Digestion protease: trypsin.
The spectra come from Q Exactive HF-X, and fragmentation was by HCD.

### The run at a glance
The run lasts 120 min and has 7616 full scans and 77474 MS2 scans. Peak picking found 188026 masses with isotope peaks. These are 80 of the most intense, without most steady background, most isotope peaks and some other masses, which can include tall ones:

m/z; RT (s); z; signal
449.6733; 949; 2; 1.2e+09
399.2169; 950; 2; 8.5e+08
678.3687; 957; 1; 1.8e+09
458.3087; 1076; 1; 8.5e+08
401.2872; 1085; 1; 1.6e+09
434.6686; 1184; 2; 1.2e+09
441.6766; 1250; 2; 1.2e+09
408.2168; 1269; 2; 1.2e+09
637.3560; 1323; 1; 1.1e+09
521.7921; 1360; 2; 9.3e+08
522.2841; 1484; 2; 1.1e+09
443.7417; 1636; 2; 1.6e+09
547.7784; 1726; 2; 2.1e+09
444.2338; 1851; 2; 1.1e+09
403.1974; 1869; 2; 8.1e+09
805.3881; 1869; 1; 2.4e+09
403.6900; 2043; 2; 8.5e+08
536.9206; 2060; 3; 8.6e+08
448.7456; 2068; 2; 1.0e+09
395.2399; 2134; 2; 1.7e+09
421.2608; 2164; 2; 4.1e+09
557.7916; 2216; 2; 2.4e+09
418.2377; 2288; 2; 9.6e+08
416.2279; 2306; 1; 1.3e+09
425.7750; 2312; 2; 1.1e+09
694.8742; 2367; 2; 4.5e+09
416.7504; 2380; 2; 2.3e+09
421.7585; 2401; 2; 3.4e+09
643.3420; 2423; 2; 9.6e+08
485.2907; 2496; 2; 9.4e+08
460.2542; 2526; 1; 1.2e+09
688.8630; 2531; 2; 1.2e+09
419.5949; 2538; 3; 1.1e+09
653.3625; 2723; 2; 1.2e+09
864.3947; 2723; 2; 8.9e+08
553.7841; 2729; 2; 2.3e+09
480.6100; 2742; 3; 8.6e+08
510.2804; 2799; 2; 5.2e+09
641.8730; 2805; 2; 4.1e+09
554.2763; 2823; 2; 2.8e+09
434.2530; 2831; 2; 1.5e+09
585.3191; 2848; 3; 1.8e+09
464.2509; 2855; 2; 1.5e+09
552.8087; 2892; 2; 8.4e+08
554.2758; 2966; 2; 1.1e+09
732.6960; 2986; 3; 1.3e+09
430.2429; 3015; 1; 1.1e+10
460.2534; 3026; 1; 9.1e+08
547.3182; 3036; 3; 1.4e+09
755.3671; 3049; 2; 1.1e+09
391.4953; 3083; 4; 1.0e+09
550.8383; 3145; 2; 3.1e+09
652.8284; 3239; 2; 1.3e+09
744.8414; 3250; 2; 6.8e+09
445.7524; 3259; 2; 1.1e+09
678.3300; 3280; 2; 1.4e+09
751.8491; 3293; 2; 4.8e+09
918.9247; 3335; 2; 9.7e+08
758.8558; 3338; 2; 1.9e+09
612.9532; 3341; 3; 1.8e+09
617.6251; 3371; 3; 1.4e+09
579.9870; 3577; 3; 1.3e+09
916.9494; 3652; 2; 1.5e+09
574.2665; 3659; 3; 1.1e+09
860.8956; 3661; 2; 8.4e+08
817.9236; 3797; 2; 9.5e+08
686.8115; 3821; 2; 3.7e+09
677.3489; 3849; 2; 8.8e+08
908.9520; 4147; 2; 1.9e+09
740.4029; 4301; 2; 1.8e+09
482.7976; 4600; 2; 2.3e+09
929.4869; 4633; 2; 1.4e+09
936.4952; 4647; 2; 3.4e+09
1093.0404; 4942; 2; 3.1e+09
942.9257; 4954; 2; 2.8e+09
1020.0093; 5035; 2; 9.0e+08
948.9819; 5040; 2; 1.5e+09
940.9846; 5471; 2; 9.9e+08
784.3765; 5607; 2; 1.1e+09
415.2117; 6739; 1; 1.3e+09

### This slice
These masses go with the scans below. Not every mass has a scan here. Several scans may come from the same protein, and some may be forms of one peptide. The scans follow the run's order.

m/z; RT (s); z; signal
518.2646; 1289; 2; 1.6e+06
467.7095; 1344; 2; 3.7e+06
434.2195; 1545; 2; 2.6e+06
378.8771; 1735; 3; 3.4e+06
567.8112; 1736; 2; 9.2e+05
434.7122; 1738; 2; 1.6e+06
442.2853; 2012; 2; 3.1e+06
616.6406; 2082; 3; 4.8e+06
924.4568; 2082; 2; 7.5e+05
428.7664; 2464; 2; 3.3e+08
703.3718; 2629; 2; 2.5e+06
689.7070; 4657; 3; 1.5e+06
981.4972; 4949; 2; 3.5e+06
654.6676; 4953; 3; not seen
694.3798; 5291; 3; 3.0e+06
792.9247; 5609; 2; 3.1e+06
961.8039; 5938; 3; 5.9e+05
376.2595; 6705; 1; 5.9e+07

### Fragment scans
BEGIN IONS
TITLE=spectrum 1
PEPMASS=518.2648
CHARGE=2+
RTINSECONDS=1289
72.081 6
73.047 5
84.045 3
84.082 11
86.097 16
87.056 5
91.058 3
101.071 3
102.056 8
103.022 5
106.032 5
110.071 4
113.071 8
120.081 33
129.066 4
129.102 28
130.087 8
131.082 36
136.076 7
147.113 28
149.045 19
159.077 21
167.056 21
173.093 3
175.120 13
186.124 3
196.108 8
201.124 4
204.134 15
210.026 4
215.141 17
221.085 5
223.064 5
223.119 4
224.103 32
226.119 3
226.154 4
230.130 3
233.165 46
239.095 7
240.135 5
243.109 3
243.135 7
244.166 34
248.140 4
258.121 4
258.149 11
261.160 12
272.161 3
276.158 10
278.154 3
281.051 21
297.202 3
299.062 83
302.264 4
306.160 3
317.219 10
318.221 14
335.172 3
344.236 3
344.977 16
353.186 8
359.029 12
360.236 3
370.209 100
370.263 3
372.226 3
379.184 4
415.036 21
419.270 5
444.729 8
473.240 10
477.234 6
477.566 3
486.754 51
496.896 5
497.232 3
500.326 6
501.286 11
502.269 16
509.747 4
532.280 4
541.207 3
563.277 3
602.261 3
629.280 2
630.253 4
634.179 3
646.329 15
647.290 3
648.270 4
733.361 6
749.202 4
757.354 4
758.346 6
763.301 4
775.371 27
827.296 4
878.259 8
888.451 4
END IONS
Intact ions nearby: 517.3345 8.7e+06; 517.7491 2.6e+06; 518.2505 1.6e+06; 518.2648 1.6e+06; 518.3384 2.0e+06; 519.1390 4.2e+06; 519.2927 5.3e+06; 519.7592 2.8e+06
Shortlist:
1. FLENGDRGK | 0.99
Marked peaks:
mz,ion
84.045,E-H2O immonium
84.082,K-NH3 immonium
86.097,L/I immonium
87.056,N immonium
102.056,E immonium
120.081,F immonium
129.102,y1-H2O
130.087,y1-NH3
147.113,y1
186.124,y2-H2O
204.134,y2
233.165,a2
261.160,b2
360.236,y3
379.184,y7-H2O++
444.729,y8++
509.747,precursor-NH3++
532.280,y5
646.329,y6
757.354,y7-H2O
758.346,y7-NH3
775.371,y7
888.451,y8

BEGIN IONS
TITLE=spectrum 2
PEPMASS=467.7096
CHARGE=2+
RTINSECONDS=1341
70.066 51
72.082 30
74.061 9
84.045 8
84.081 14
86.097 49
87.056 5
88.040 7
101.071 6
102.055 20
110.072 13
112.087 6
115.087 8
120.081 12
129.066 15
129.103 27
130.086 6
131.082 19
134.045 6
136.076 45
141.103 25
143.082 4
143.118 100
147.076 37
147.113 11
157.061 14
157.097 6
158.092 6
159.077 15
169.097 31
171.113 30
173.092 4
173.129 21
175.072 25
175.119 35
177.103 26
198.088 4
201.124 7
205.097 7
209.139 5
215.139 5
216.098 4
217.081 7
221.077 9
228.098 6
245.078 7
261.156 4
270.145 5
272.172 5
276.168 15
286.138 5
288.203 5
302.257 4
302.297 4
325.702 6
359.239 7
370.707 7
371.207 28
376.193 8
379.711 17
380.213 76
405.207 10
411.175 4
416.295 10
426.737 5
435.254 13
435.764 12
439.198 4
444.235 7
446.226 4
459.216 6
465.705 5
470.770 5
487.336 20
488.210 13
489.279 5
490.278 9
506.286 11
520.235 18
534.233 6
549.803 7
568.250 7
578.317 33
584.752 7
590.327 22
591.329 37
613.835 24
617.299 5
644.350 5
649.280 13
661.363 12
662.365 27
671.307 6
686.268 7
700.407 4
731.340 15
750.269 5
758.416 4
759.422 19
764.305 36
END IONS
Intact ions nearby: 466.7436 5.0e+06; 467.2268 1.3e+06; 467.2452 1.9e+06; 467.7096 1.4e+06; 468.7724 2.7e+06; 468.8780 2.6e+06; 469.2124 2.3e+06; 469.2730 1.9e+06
Shortlist:
1. GLDEDETR | 0.99
Marked peaks:
mz,ion
74.061,T immonium
84.045,E-H2O immonium
86.097,L/I immonium
88.040,D immonium
102.055,E immonium
112.087,R-NH3 immonium
143.118,a2
158.092,y1-NH3
171.113,b2
175.119,y1
276.168,y2
286.138,b3
405.207,y3
439.198,y7++
520.235,y4
649.280,y5
764.305,y6
Further peaks fit a co-eluting peptide: TRDDM[Oxidation]DYALRK, 3+, precursor 467.23. Ions: y1 147.113, y3 416.295, y4 487.336, b4 488.210, b6 750.269

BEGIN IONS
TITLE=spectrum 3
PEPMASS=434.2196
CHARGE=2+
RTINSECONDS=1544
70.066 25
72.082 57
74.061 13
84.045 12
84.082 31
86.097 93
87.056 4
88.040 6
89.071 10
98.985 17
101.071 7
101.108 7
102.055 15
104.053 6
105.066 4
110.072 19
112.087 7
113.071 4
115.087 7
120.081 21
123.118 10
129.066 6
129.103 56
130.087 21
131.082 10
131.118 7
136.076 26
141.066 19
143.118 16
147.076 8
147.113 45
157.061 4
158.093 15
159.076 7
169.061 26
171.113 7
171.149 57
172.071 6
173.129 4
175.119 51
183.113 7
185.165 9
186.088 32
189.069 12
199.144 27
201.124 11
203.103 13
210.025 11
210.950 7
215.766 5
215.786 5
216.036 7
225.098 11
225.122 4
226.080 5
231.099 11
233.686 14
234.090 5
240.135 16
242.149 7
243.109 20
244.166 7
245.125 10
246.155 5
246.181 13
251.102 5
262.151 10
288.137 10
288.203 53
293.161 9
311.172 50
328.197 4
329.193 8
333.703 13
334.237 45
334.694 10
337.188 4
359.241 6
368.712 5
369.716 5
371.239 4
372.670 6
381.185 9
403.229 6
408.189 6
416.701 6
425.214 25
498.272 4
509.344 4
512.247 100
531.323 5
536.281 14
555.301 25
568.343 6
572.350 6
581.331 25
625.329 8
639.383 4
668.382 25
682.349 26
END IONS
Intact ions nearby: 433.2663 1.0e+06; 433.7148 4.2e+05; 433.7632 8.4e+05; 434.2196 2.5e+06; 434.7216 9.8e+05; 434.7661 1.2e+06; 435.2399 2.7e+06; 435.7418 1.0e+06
Shortlist:
1. ANGLSYSR | 0.99
Marked peaks:
mz,ion
86.097,L/I immonium
87.056,N immonium
112.087,R-NH3 immonium
136.076,Y immonium
158.093,a2
169.061,b2-NH3
175.119,y1
186.088,b2
225.098,b3-H2O
226.080,b3-NH3
243.109,b3
245.125,y2-NH3
262.151,y2
408.189,y3-NH3
425.214,y3
512.247,y4
625.329,y5
682.349,y6

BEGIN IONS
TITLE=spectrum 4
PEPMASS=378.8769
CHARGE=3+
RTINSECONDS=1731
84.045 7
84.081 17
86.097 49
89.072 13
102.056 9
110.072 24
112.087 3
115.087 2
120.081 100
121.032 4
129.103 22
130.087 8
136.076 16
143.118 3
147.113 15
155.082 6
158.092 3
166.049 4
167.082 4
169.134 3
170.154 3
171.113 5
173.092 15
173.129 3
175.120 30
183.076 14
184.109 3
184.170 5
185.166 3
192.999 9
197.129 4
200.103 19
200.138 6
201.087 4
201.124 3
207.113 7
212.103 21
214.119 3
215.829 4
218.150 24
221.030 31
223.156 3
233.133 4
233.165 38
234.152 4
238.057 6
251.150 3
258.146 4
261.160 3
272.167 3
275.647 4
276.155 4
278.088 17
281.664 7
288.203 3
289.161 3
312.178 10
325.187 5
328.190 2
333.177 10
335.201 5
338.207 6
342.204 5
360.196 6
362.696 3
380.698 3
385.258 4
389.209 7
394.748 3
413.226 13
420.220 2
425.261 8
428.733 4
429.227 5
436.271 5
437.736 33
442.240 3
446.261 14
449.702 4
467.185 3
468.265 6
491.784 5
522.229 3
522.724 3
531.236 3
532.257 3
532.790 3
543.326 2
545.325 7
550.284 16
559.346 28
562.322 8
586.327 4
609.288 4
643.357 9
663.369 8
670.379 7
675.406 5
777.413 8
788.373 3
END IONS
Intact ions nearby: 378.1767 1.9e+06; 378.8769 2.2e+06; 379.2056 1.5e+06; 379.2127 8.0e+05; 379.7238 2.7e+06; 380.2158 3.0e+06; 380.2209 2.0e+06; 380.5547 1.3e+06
Shortlist:
1. FLPNLHTHR | 0.99
Marked peaks:
mz,ion
86.097,L/I immonium
110.072,H immonium
112.087,R-NH3 immonium
120.081,F immonium
158.092,y1-NH3
175.120,y1
207.113,y3++
233.165,a2
261.160,b2
275.647,y4++
312.178,y2
325.187,int LPN
380.698,y6-NH3++
389.209,y6++
413.226,y3
428.733,y7-H2O++
429.227,y7-NH3++
437.736,y7++
550.284,y4
663.369,y5
777.413,y6

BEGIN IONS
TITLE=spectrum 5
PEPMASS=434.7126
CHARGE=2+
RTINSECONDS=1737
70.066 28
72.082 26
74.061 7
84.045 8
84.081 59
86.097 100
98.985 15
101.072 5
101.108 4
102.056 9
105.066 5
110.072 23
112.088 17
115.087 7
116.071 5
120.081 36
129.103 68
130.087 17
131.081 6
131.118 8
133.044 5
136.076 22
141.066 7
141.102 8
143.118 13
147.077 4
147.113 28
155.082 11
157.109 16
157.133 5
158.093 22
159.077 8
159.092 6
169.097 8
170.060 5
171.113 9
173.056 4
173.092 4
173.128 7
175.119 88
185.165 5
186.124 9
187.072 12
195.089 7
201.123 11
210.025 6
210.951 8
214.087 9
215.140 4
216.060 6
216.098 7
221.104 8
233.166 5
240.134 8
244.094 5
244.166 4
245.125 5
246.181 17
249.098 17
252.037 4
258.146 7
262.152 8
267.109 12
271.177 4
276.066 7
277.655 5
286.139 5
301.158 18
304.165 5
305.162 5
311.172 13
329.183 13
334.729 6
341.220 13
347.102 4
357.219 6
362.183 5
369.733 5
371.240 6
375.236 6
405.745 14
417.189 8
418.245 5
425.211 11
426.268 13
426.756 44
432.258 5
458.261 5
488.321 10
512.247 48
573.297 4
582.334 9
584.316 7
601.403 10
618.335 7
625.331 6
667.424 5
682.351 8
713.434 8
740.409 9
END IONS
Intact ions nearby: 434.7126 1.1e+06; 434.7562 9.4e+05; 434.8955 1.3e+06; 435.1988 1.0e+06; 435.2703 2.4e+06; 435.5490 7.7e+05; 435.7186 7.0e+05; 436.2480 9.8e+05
Against scan 3, this peptide measures about 0.99 Da heavier. Shared peaks include that scan's y1, y2, y3, y4, y5 and y6. Moved by the same mass: that scan's b2 to 187.072, b3 to 244.094.
Shortlist:
1. AN[Deamidated]GLSYSR | 0.99
Marked peaks:
mz,ion
86.097,L/I immonium
112.088,R-NH3 immonium
136.076,Y immonium
157.109,y1-H2O
158.093,y1-NH3
159.077,a2
175.119,y1
187.072,b2
216.098,a3
240.134,int GLS-H2O
244.094,b3
245.125,y2-NH3
258.146,int GLS
262.152,y2
286.139,int N[Deamidated]GL
304.165,y5-H2O++
425.211,y3
512.247,y4
625.331,y5
682.351,y6

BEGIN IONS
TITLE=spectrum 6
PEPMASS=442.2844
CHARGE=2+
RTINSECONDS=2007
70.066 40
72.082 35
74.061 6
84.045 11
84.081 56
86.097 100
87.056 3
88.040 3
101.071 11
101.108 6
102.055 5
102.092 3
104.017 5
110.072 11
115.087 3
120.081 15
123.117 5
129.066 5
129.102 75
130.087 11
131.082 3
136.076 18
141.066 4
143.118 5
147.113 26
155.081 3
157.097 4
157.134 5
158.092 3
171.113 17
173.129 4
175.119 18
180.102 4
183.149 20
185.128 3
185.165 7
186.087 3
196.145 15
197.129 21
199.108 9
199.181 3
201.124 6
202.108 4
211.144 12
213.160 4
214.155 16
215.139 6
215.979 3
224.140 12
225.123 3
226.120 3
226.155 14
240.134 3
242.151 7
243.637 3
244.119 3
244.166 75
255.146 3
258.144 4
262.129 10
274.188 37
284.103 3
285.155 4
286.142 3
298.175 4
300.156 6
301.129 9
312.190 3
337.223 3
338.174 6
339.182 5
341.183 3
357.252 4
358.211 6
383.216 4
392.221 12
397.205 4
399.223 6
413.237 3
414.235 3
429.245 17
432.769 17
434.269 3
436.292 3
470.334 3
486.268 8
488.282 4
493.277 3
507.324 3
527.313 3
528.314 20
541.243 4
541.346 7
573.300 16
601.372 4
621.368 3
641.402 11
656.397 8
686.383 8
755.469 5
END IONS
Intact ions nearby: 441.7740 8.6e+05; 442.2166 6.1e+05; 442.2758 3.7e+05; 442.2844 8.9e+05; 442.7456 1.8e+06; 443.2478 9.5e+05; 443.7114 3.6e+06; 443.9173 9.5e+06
Shortlist:
1. KVADILPK | 0.99
Marked peaks:
mz,ion
70.066,P immonium
72.082,V immonium
84.081,K-NH3 immonium
86.097,L/I immonium
88.040,D immonium
101.108,a1
129.102,y1-H2O
130.087,y1-NH3
147.113,y1
199.108,b4-NH3++
211.144,b2-NH3
226.155,y2-H2O
244.166,y2
286.142,int VAD
300.156,int ADI
312.190,b6-NH3++
357.252,y3
397.205,b4-NH3
399.223,int VADI
413.237,int ADIL
414.235,b4
470.334,y4
527.313,b5
656.397,y6
755.469,y7

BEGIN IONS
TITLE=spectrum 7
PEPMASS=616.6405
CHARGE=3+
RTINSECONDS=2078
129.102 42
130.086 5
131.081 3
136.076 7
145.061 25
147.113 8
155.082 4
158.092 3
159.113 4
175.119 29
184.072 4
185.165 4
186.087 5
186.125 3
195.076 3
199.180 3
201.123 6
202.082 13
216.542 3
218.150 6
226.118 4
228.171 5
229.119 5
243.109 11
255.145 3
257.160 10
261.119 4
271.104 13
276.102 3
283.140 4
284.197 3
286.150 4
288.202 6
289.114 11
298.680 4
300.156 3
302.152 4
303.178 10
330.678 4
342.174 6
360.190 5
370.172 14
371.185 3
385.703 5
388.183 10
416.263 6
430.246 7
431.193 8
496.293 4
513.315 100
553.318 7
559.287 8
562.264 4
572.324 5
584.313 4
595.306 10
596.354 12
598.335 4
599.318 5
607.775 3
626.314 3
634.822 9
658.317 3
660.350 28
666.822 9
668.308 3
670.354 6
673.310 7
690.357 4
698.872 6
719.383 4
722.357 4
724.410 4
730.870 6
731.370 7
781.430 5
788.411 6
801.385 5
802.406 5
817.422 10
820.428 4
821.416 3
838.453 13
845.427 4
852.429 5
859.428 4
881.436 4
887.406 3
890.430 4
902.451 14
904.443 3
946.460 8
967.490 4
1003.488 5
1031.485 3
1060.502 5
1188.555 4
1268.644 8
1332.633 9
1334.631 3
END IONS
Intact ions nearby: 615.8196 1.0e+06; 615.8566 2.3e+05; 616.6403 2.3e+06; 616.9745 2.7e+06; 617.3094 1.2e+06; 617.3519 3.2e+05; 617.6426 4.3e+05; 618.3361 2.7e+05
Shortlist:
1. SGGSVKPGFEGGQM[Oxidation]PLQR | 0.99
Marked peaks:
mz,ion
145.061,b2
155.082,int PG
158.092,y1-NH3
175.119,y1
184.072,b3-H2O
186.087,int GQ
202.082,b3
228.171,int VK
243.109,int GGQ
257.160,y4++
261.119,a4
271.104,b4-H2O
276.102,int QM[Oxidation]
286.150,y2-NH3
289.114,b4
298.680,y5-CH4SO++
302.152,int PGF
303.178,y2
330.678,y5++
360.190,a5
370.172,b5-H2O
388.183,b5
416.263,y3
430.246,int KPGF
431.193,int PGFE
496.293,y4-NH3
513.315,y4
595.306,precursor-CH4SO+++
596.354,y5-CH4SO
634.822,y12-CH4SO++
658.317,y12-NH3++
660.350,y5
666.822,y12++
668.308,b14++
670.354,b8
698.872,y13-CH4SO++
722.357,y13-NH3++
724.410,y6-CH4SO
730.870,y13++
731.370,y13++ iso1
781.430,y7-CH4SO
788.411,y6
817.422,b9
820.428,y16-CH4SO++
838.453,y8-CH4SO
845.427,y7
852.429,y16++
902.451,y8
946.460,b10
967.490,y9-CH4SO
1003.488,b11
1031.485,y9
1060.502,b12
1188.555,b13
1268.644,y12-CH4SO
1332.633,y12

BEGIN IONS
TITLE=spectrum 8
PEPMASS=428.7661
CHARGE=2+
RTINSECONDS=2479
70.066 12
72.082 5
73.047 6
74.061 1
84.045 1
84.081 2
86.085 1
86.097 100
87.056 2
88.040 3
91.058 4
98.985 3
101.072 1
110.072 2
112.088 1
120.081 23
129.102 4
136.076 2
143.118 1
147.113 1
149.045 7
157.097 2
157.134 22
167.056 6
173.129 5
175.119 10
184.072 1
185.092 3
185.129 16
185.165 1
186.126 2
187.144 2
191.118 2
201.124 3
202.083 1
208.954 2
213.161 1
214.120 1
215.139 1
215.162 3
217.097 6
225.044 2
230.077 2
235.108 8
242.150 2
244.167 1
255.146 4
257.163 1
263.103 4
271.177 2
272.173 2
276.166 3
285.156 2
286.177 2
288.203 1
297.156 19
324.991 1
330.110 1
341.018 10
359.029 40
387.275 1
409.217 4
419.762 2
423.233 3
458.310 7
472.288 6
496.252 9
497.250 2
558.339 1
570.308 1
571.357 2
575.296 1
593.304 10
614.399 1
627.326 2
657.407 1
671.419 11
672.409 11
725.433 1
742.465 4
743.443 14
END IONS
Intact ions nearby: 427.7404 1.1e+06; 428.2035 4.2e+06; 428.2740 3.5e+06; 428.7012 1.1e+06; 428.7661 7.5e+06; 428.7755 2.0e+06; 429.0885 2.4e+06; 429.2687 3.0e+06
Shortlist:
1. LADVLGLR | 0.45
2. IAGVDLLR | 0.15
More than one peptide fits the precursor and some of the fragments.
Marked peaks under the best match:
mz,ion
72.082,V immonium
86.097,L/I immonium
88.040,D immonium
112.088,R-NH3 immonium
157.134,a2
175.119,y1
185.129,b2
185.165,int VL-CO
213.161,int VL
271.177,y2-NH3
288.203,y2
419.762,precursor-H2O++
458.310,y4
672.409,y6
725.433,y7-H2O
743.443,y7

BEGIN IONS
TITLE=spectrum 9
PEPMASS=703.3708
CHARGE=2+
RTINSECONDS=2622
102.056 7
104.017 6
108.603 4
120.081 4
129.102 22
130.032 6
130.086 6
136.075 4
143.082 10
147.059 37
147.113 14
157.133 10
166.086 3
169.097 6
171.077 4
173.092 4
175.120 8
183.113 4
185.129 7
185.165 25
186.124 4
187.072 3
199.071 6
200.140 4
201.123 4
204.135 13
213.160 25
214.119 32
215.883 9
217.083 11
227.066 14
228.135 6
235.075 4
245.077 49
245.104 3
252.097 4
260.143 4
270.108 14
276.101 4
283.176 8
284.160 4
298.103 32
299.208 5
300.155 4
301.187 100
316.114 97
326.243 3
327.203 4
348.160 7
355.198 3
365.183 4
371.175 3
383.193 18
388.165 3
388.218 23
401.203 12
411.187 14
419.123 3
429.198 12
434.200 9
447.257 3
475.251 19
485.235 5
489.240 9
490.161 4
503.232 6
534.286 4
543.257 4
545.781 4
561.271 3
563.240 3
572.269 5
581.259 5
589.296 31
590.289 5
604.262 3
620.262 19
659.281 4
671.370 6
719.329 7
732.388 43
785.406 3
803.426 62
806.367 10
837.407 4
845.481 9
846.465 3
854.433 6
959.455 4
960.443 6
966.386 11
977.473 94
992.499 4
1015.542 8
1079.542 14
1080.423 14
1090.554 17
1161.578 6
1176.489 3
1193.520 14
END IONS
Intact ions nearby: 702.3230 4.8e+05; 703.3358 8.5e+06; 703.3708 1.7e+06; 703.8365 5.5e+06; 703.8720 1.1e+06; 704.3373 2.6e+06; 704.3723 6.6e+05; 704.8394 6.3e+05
Shortlist:
1. AAAM[Oxidation]SIIPTSTGAAK | 0.75
Marked peaks:
mz,ion
129.102,y1-H2O
130.086,y1-NH3
143.082,b2
147.113,y1
186.124,a3
200.140,y2-H2O
201.123,y2-NH3
214.119,b3
447.257,y5
534.286,y6
543.257,b6-H2O
561.271,b6
671.370,precursor-CH4SO++
732.388,y8
845.481,y9
Further peaks fit a co-eluting peptide: LVLNC[Carbamidomethyl]SVGESGDR, 2+, precursor 703.34. Ions: y1 175.120, b2 213.160, b3 326.243, y4 434.200, y5 563.240, y6 620.262, y7 719.329, y8 806.367, y11 1193.520

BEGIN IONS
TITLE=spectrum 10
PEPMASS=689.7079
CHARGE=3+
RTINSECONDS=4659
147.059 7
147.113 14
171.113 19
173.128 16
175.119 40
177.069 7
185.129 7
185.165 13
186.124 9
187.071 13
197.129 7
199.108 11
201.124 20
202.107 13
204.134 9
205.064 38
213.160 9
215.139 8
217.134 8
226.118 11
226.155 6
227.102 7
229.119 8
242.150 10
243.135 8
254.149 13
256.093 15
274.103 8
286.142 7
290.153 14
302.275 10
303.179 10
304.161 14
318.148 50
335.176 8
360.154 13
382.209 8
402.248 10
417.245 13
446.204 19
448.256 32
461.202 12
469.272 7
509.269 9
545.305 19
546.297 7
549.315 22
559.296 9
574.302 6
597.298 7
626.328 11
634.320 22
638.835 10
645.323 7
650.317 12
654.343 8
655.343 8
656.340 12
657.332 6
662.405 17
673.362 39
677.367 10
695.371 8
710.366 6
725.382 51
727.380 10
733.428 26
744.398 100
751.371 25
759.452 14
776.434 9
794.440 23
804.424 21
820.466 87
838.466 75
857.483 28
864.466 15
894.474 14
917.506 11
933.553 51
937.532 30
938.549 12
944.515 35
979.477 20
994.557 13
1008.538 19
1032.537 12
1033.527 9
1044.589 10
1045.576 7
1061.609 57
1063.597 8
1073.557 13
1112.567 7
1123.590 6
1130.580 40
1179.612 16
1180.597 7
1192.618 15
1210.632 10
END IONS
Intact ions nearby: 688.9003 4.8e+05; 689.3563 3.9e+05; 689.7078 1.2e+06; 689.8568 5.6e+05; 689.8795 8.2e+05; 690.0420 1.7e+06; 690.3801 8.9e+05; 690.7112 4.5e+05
Shortlist:
1. KPELDAALVGESIAQQLER | 0.99
Marked peaks:
mz,ion
175.119,y1
226.155,b2
256.093,int GES-H2O
274.103,int GES
304.161,y2
417.245,y3
469.272,b9++
545.305,y4
654.343,b6
656.340,y5-NH3
673.362,y5
725.382,b7
744.398,y6
838.466,b8
857.483,y7
937.532,b9
944.515,y8
994.557,b10
1073.557,y9
1112.567,y10-H2O
1123.590,b11
1130.580,y10
1192.618,b12-H2O
1210.632,b12

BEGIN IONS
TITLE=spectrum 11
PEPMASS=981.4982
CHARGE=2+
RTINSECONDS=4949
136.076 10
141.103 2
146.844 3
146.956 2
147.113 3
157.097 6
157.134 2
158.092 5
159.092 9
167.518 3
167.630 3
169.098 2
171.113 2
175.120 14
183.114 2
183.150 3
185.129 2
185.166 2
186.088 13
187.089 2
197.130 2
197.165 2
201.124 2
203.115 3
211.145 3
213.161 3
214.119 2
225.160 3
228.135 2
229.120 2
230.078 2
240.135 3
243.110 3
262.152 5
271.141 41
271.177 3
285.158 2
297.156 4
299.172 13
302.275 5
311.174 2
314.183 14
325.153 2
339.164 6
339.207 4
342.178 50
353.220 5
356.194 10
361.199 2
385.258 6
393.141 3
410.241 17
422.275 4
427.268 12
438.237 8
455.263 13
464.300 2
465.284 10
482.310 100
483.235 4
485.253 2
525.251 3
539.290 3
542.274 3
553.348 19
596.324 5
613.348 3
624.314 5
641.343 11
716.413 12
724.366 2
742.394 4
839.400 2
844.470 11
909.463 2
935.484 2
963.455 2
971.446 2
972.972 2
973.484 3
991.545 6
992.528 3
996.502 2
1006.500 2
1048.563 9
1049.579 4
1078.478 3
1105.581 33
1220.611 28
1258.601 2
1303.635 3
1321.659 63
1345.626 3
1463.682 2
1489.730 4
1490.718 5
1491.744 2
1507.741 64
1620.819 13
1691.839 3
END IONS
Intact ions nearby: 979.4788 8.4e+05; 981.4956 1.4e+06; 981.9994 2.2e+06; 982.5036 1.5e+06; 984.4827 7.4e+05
Shortlist:
1. GANALWNQGGFQYAPPIR at M+2 | 0.90
2. GANLAWNQGGFQYAPPIR at M+2 | 0.05
These differ by one swap of neighbours.
Marked peaks under the best match:
mz,ion
136.076,Y immonium
158.092,y1-NH3
159.092,W immonium
175.120,y1
243.110,b3
271.177,y2-NH3
299.172,int NAL
385.258,y3
464.300,y4-H2O
465.284,y4-NH3
482.310,y4
485.253,int NALW
542.274,int LWNQ
553.348,y5
716.413,y6
844.470,y7
991.545,y8
1048.563,y9
1105.581,y10

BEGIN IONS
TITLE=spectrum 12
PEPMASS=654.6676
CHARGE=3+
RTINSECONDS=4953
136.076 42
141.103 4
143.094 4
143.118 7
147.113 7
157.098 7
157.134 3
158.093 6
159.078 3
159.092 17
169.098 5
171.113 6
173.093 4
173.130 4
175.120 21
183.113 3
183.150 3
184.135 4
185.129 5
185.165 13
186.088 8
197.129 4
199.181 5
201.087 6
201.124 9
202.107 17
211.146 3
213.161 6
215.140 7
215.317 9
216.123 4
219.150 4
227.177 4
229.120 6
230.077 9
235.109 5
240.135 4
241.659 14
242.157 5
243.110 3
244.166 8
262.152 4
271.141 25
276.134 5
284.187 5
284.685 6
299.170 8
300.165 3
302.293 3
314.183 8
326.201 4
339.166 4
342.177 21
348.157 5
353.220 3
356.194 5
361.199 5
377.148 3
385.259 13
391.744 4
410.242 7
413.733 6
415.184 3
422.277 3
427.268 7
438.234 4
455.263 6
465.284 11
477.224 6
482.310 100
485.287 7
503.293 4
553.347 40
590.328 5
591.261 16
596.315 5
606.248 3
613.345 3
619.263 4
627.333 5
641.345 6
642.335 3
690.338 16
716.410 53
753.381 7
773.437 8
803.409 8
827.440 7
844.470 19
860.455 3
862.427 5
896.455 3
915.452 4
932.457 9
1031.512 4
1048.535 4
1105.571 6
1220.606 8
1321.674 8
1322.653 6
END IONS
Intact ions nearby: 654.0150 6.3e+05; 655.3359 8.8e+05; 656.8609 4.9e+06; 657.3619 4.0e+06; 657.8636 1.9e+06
Shortlist:
1. GANALWNQGGFQYAPPIR at M+2 | 0.85
Marked peaks:
mz,ion
136.076,Y immonium
141.103,int AP-CO
157.134,int AL-CO
158.093,y1-NH3
159.092,W immonium
169.098,int AP
175.120,y1
183.150,int PI-CO
185.129,int AL
186.088,int AN
211.146,int PI
235.109,int YA
241.659,y4++
243.110,b3
276.134,int FQ
299.170,int NAL
385.259,y3
465.284,y4-NH3
482.310,y4
553.347,y5
716.410,y6
827.440,y7-NH3
844.470,y7

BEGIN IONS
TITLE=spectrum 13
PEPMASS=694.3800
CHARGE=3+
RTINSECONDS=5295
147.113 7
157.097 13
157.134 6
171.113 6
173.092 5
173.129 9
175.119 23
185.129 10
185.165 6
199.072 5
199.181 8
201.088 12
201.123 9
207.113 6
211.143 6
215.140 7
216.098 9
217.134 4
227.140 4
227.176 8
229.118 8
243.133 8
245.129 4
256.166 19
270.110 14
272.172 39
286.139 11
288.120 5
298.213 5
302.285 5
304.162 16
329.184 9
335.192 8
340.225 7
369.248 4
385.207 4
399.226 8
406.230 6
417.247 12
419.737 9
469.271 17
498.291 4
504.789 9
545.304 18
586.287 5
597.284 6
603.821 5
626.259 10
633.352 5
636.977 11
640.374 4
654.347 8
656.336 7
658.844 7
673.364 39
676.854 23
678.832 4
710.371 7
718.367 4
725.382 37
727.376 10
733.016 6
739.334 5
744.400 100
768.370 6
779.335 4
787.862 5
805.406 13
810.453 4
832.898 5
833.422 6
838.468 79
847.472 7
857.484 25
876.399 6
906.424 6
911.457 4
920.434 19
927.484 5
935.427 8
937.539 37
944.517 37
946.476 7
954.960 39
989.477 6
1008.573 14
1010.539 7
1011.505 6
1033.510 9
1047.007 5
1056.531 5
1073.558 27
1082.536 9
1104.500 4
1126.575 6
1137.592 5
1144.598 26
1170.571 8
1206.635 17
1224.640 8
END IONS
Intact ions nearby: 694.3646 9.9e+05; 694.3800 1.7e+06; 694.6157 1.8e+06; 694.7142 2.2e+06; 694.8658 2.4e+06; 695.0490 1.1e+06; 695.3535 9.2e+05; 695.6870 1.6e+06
Shortlist: unidentified

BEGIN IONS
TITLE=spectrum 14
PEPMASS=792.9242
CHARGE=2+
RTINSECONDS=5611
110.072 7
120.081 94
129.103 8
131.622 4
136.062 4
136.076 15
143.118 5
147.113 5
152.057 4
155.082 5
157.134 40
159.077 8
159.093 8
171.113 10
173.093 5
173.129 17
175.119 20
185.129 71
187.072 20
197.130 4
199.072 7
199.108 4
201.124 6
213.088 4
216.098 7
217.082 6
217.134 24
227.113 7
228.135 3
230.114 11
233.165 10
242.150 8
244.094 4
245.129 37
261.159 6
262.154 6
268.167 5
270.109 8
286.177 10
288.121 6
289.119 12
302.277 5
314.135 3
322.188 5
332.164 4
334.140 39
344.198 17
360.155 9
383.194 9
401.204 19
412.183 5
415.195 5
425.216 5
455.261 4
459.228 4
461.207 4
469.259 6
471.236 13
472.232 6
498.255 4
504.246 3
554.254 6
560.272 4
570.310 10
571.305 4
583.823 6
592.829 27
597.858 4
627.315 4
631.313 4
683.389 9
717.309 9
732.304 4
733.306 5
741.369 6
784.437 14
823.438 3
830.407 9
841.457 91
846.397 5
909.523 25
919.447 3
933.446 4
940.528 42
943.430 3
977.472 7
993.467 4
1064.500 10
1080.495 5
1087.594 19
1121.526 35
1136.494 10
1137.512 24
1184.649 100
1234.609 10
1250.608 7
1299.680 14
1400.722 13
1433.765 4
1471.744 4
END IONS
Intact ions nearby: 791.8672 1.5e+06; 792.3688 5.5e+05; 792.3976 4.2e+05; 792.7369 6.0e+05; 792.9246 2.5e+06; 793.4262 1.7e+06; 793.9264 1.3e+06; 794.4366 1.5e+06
Shortlist:
1. IATDPFVGTLTFFR | 0.99
Marked peaks:
mz,ion
120.081,F immonium
155.082,int AT-H2O
157.134,a2
159.077,int GT
173.093,int AT
175.119,y1
185.129,b2
199.072,int TD-H2O
213.088,int DP
217.082,int TD
217.134,int PF-CO
245.129,int PF
268.167,b3-H2O
270.109,int ATD-H2O
286.177,b3
288.121,int ATD
314.135,int TDP
322.188,y2
344.198,int PFV
360.155,int DPF
383.194,b4-H2O
401.204,b4
459.228,int DPFV
461.207,int TDPF
469.259,y3
498.255,b5
570.310,y4
583.823,y10-H2O++
592.829,y10++
627.315,b6-H2O
683.389,y5
784.437,y6
841.457,y7
940.528,y8
1087.594,y9
1184.649,y10
1299.680,y11
1400.722,y12

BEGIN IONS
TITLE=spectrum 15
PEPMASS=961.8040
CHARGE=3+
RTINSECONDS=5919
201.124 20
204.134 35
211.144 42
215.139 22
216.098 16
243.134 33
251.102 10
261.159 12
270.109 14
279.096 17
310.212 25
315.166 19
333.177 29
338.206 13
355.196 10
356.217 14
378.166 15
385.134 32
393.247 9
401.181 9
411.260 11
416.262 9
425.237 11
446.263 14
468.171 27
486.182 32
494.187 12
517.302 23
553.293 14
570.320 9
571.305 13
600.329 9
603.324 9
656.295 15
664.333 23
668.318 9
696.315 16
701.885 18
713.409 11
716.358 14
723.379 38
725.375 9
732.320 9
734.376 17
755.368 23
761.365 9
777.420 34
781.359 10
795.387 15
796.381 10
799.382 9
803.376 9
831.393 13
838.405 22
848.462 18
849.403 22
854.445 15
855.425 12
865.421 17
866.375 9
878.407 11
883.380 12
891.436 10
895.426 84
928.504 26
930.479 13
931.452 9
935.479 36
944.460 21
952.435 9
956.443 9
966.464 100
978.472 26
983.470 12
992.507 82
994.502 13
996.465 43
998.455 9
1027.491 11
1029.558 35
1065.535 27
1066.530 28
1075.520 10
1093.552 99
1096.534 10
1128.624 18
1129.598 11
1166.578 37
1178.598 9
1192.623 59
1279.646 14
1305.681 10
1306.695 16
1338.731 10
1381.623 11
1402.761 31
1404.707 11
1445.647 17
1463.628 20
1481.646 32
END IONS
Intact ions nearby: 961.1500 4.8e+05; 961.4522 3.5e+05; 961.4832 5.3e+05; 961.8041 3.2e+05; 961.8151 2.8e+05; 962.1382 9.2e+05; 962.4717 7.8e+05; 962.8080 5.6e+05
Shortlist:
1. DLLSQYDFPGDDTPIITGSALM[Oxidation]ALEGK | 0.90
Marked peaks:
mz,ion
201.124,a2
204.134,y2
216.098,int GSA
270.109,int PGD
315.166,y3-H2O
333.177,y3
385.134,int PGDD
446.263,y4
486.182,int PGDDT
494.187,int SQYD
517.302,y5
664.333,y6
777.420,y7
848.462,y8
865.421,y17-H2O++
928.504,y10-CH4SO
935.479,y9
992.507,y10
1029.558,y11-CH4SO
1093.552,y11

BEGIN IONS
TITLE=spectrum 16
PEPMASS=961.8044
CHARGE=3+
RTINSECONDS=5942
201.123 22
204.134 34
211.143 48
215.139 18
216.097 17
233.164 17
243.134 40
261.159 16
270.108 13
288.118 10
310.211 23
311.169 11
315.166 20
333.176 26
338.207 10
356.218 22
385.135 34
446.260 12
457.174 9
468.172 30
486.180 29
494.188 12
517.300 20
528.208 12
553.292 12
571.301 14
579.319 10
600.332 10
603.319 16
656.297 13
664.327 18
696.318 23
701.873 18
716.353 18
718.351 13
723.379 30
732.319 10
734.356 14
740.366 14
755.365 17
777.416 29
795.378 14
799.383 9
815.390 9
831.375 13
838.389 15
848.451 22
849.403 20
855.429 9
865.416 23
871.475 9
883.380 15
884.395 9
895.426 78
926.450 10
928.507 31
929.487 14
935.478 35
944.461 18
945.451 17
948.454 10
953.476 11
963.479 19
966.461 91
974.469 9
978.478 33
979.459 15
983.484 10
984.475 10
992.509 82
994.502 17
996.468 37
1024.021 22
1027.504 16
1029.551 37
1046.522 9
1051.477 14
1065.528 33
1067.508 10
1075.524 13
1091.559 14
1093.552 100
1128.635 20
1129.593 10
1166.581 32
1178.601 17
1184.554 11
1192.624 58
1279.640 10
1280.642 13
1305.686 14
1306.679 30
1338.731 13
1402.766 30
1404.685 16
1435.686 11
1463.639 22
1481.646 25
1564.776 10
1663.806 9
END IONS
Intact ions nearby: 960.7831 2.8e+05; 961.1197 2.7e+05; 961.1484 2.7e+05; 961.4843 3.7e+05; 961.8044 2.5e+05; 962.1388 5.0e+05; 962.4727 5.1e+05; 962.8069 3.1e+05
Same precursor as scan 15 and at about the same time. Shared peaks include that scan's y4, y5, y6, y7, y8, y9, y10 and y11.
Shortlist:
1. DLLSQYDFPGDDTPIITGSALM[Oxidation]ALEGK | 0.90
Marked peaks:
mz,ion
201.123,a2
204.134,y2
216.097,int GSA
270.108,int PGD
315.166,y3-H2O
333.176,y3
385.135,int PGDD
446.260,y4
486.180,int PGDDT
494.188,int SQYD
517.300,y5
600.332,y6-CH4SO
664.327,y6
777.416,y7
848.451,y8
928.507,y10-CH4SO
935.478,y9
992.509,y10
1029.551,y11-CH4SO
1093.552,y11

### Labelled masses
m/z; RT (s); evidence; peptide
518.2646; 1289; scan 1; FLENGDRGK
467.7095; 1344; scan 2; GLDEDETR
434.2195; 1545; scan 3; ANGLSYSR
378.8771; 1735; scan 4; FLPNLHTHR
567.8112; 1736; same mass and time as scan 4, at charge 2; FLPNLHTHR
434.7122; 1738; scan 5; AN[Deamidated]GLSYSR
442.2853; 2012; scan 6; KVADILPK
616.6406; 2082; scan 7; SGGSVKPGFEGGQM[Oxidation]PLQR
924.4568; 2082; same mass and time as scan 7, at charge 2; SGGSVKPGFEGGQM[Oxidation]PLQR
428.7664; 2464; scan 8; LADVLGLR (only a guess)
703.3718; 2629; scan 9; AAAM[Oxidation]SIIPTSTGAAK (uncertain)
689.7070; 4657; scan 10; KPELDAALVGESIAQQLER
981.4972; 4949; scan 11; GANALWNQGGFQYAPPIR at M+2
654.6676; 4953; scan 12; GANALWNQGGFQYAPPIR at M+2
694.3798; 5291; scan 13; unknown
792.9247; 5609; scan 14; IATDPFVGTLTFFR
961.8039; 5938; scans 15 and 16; DLLSQYDFPGDDTPIITGSALM[Oxidation]ALEGK
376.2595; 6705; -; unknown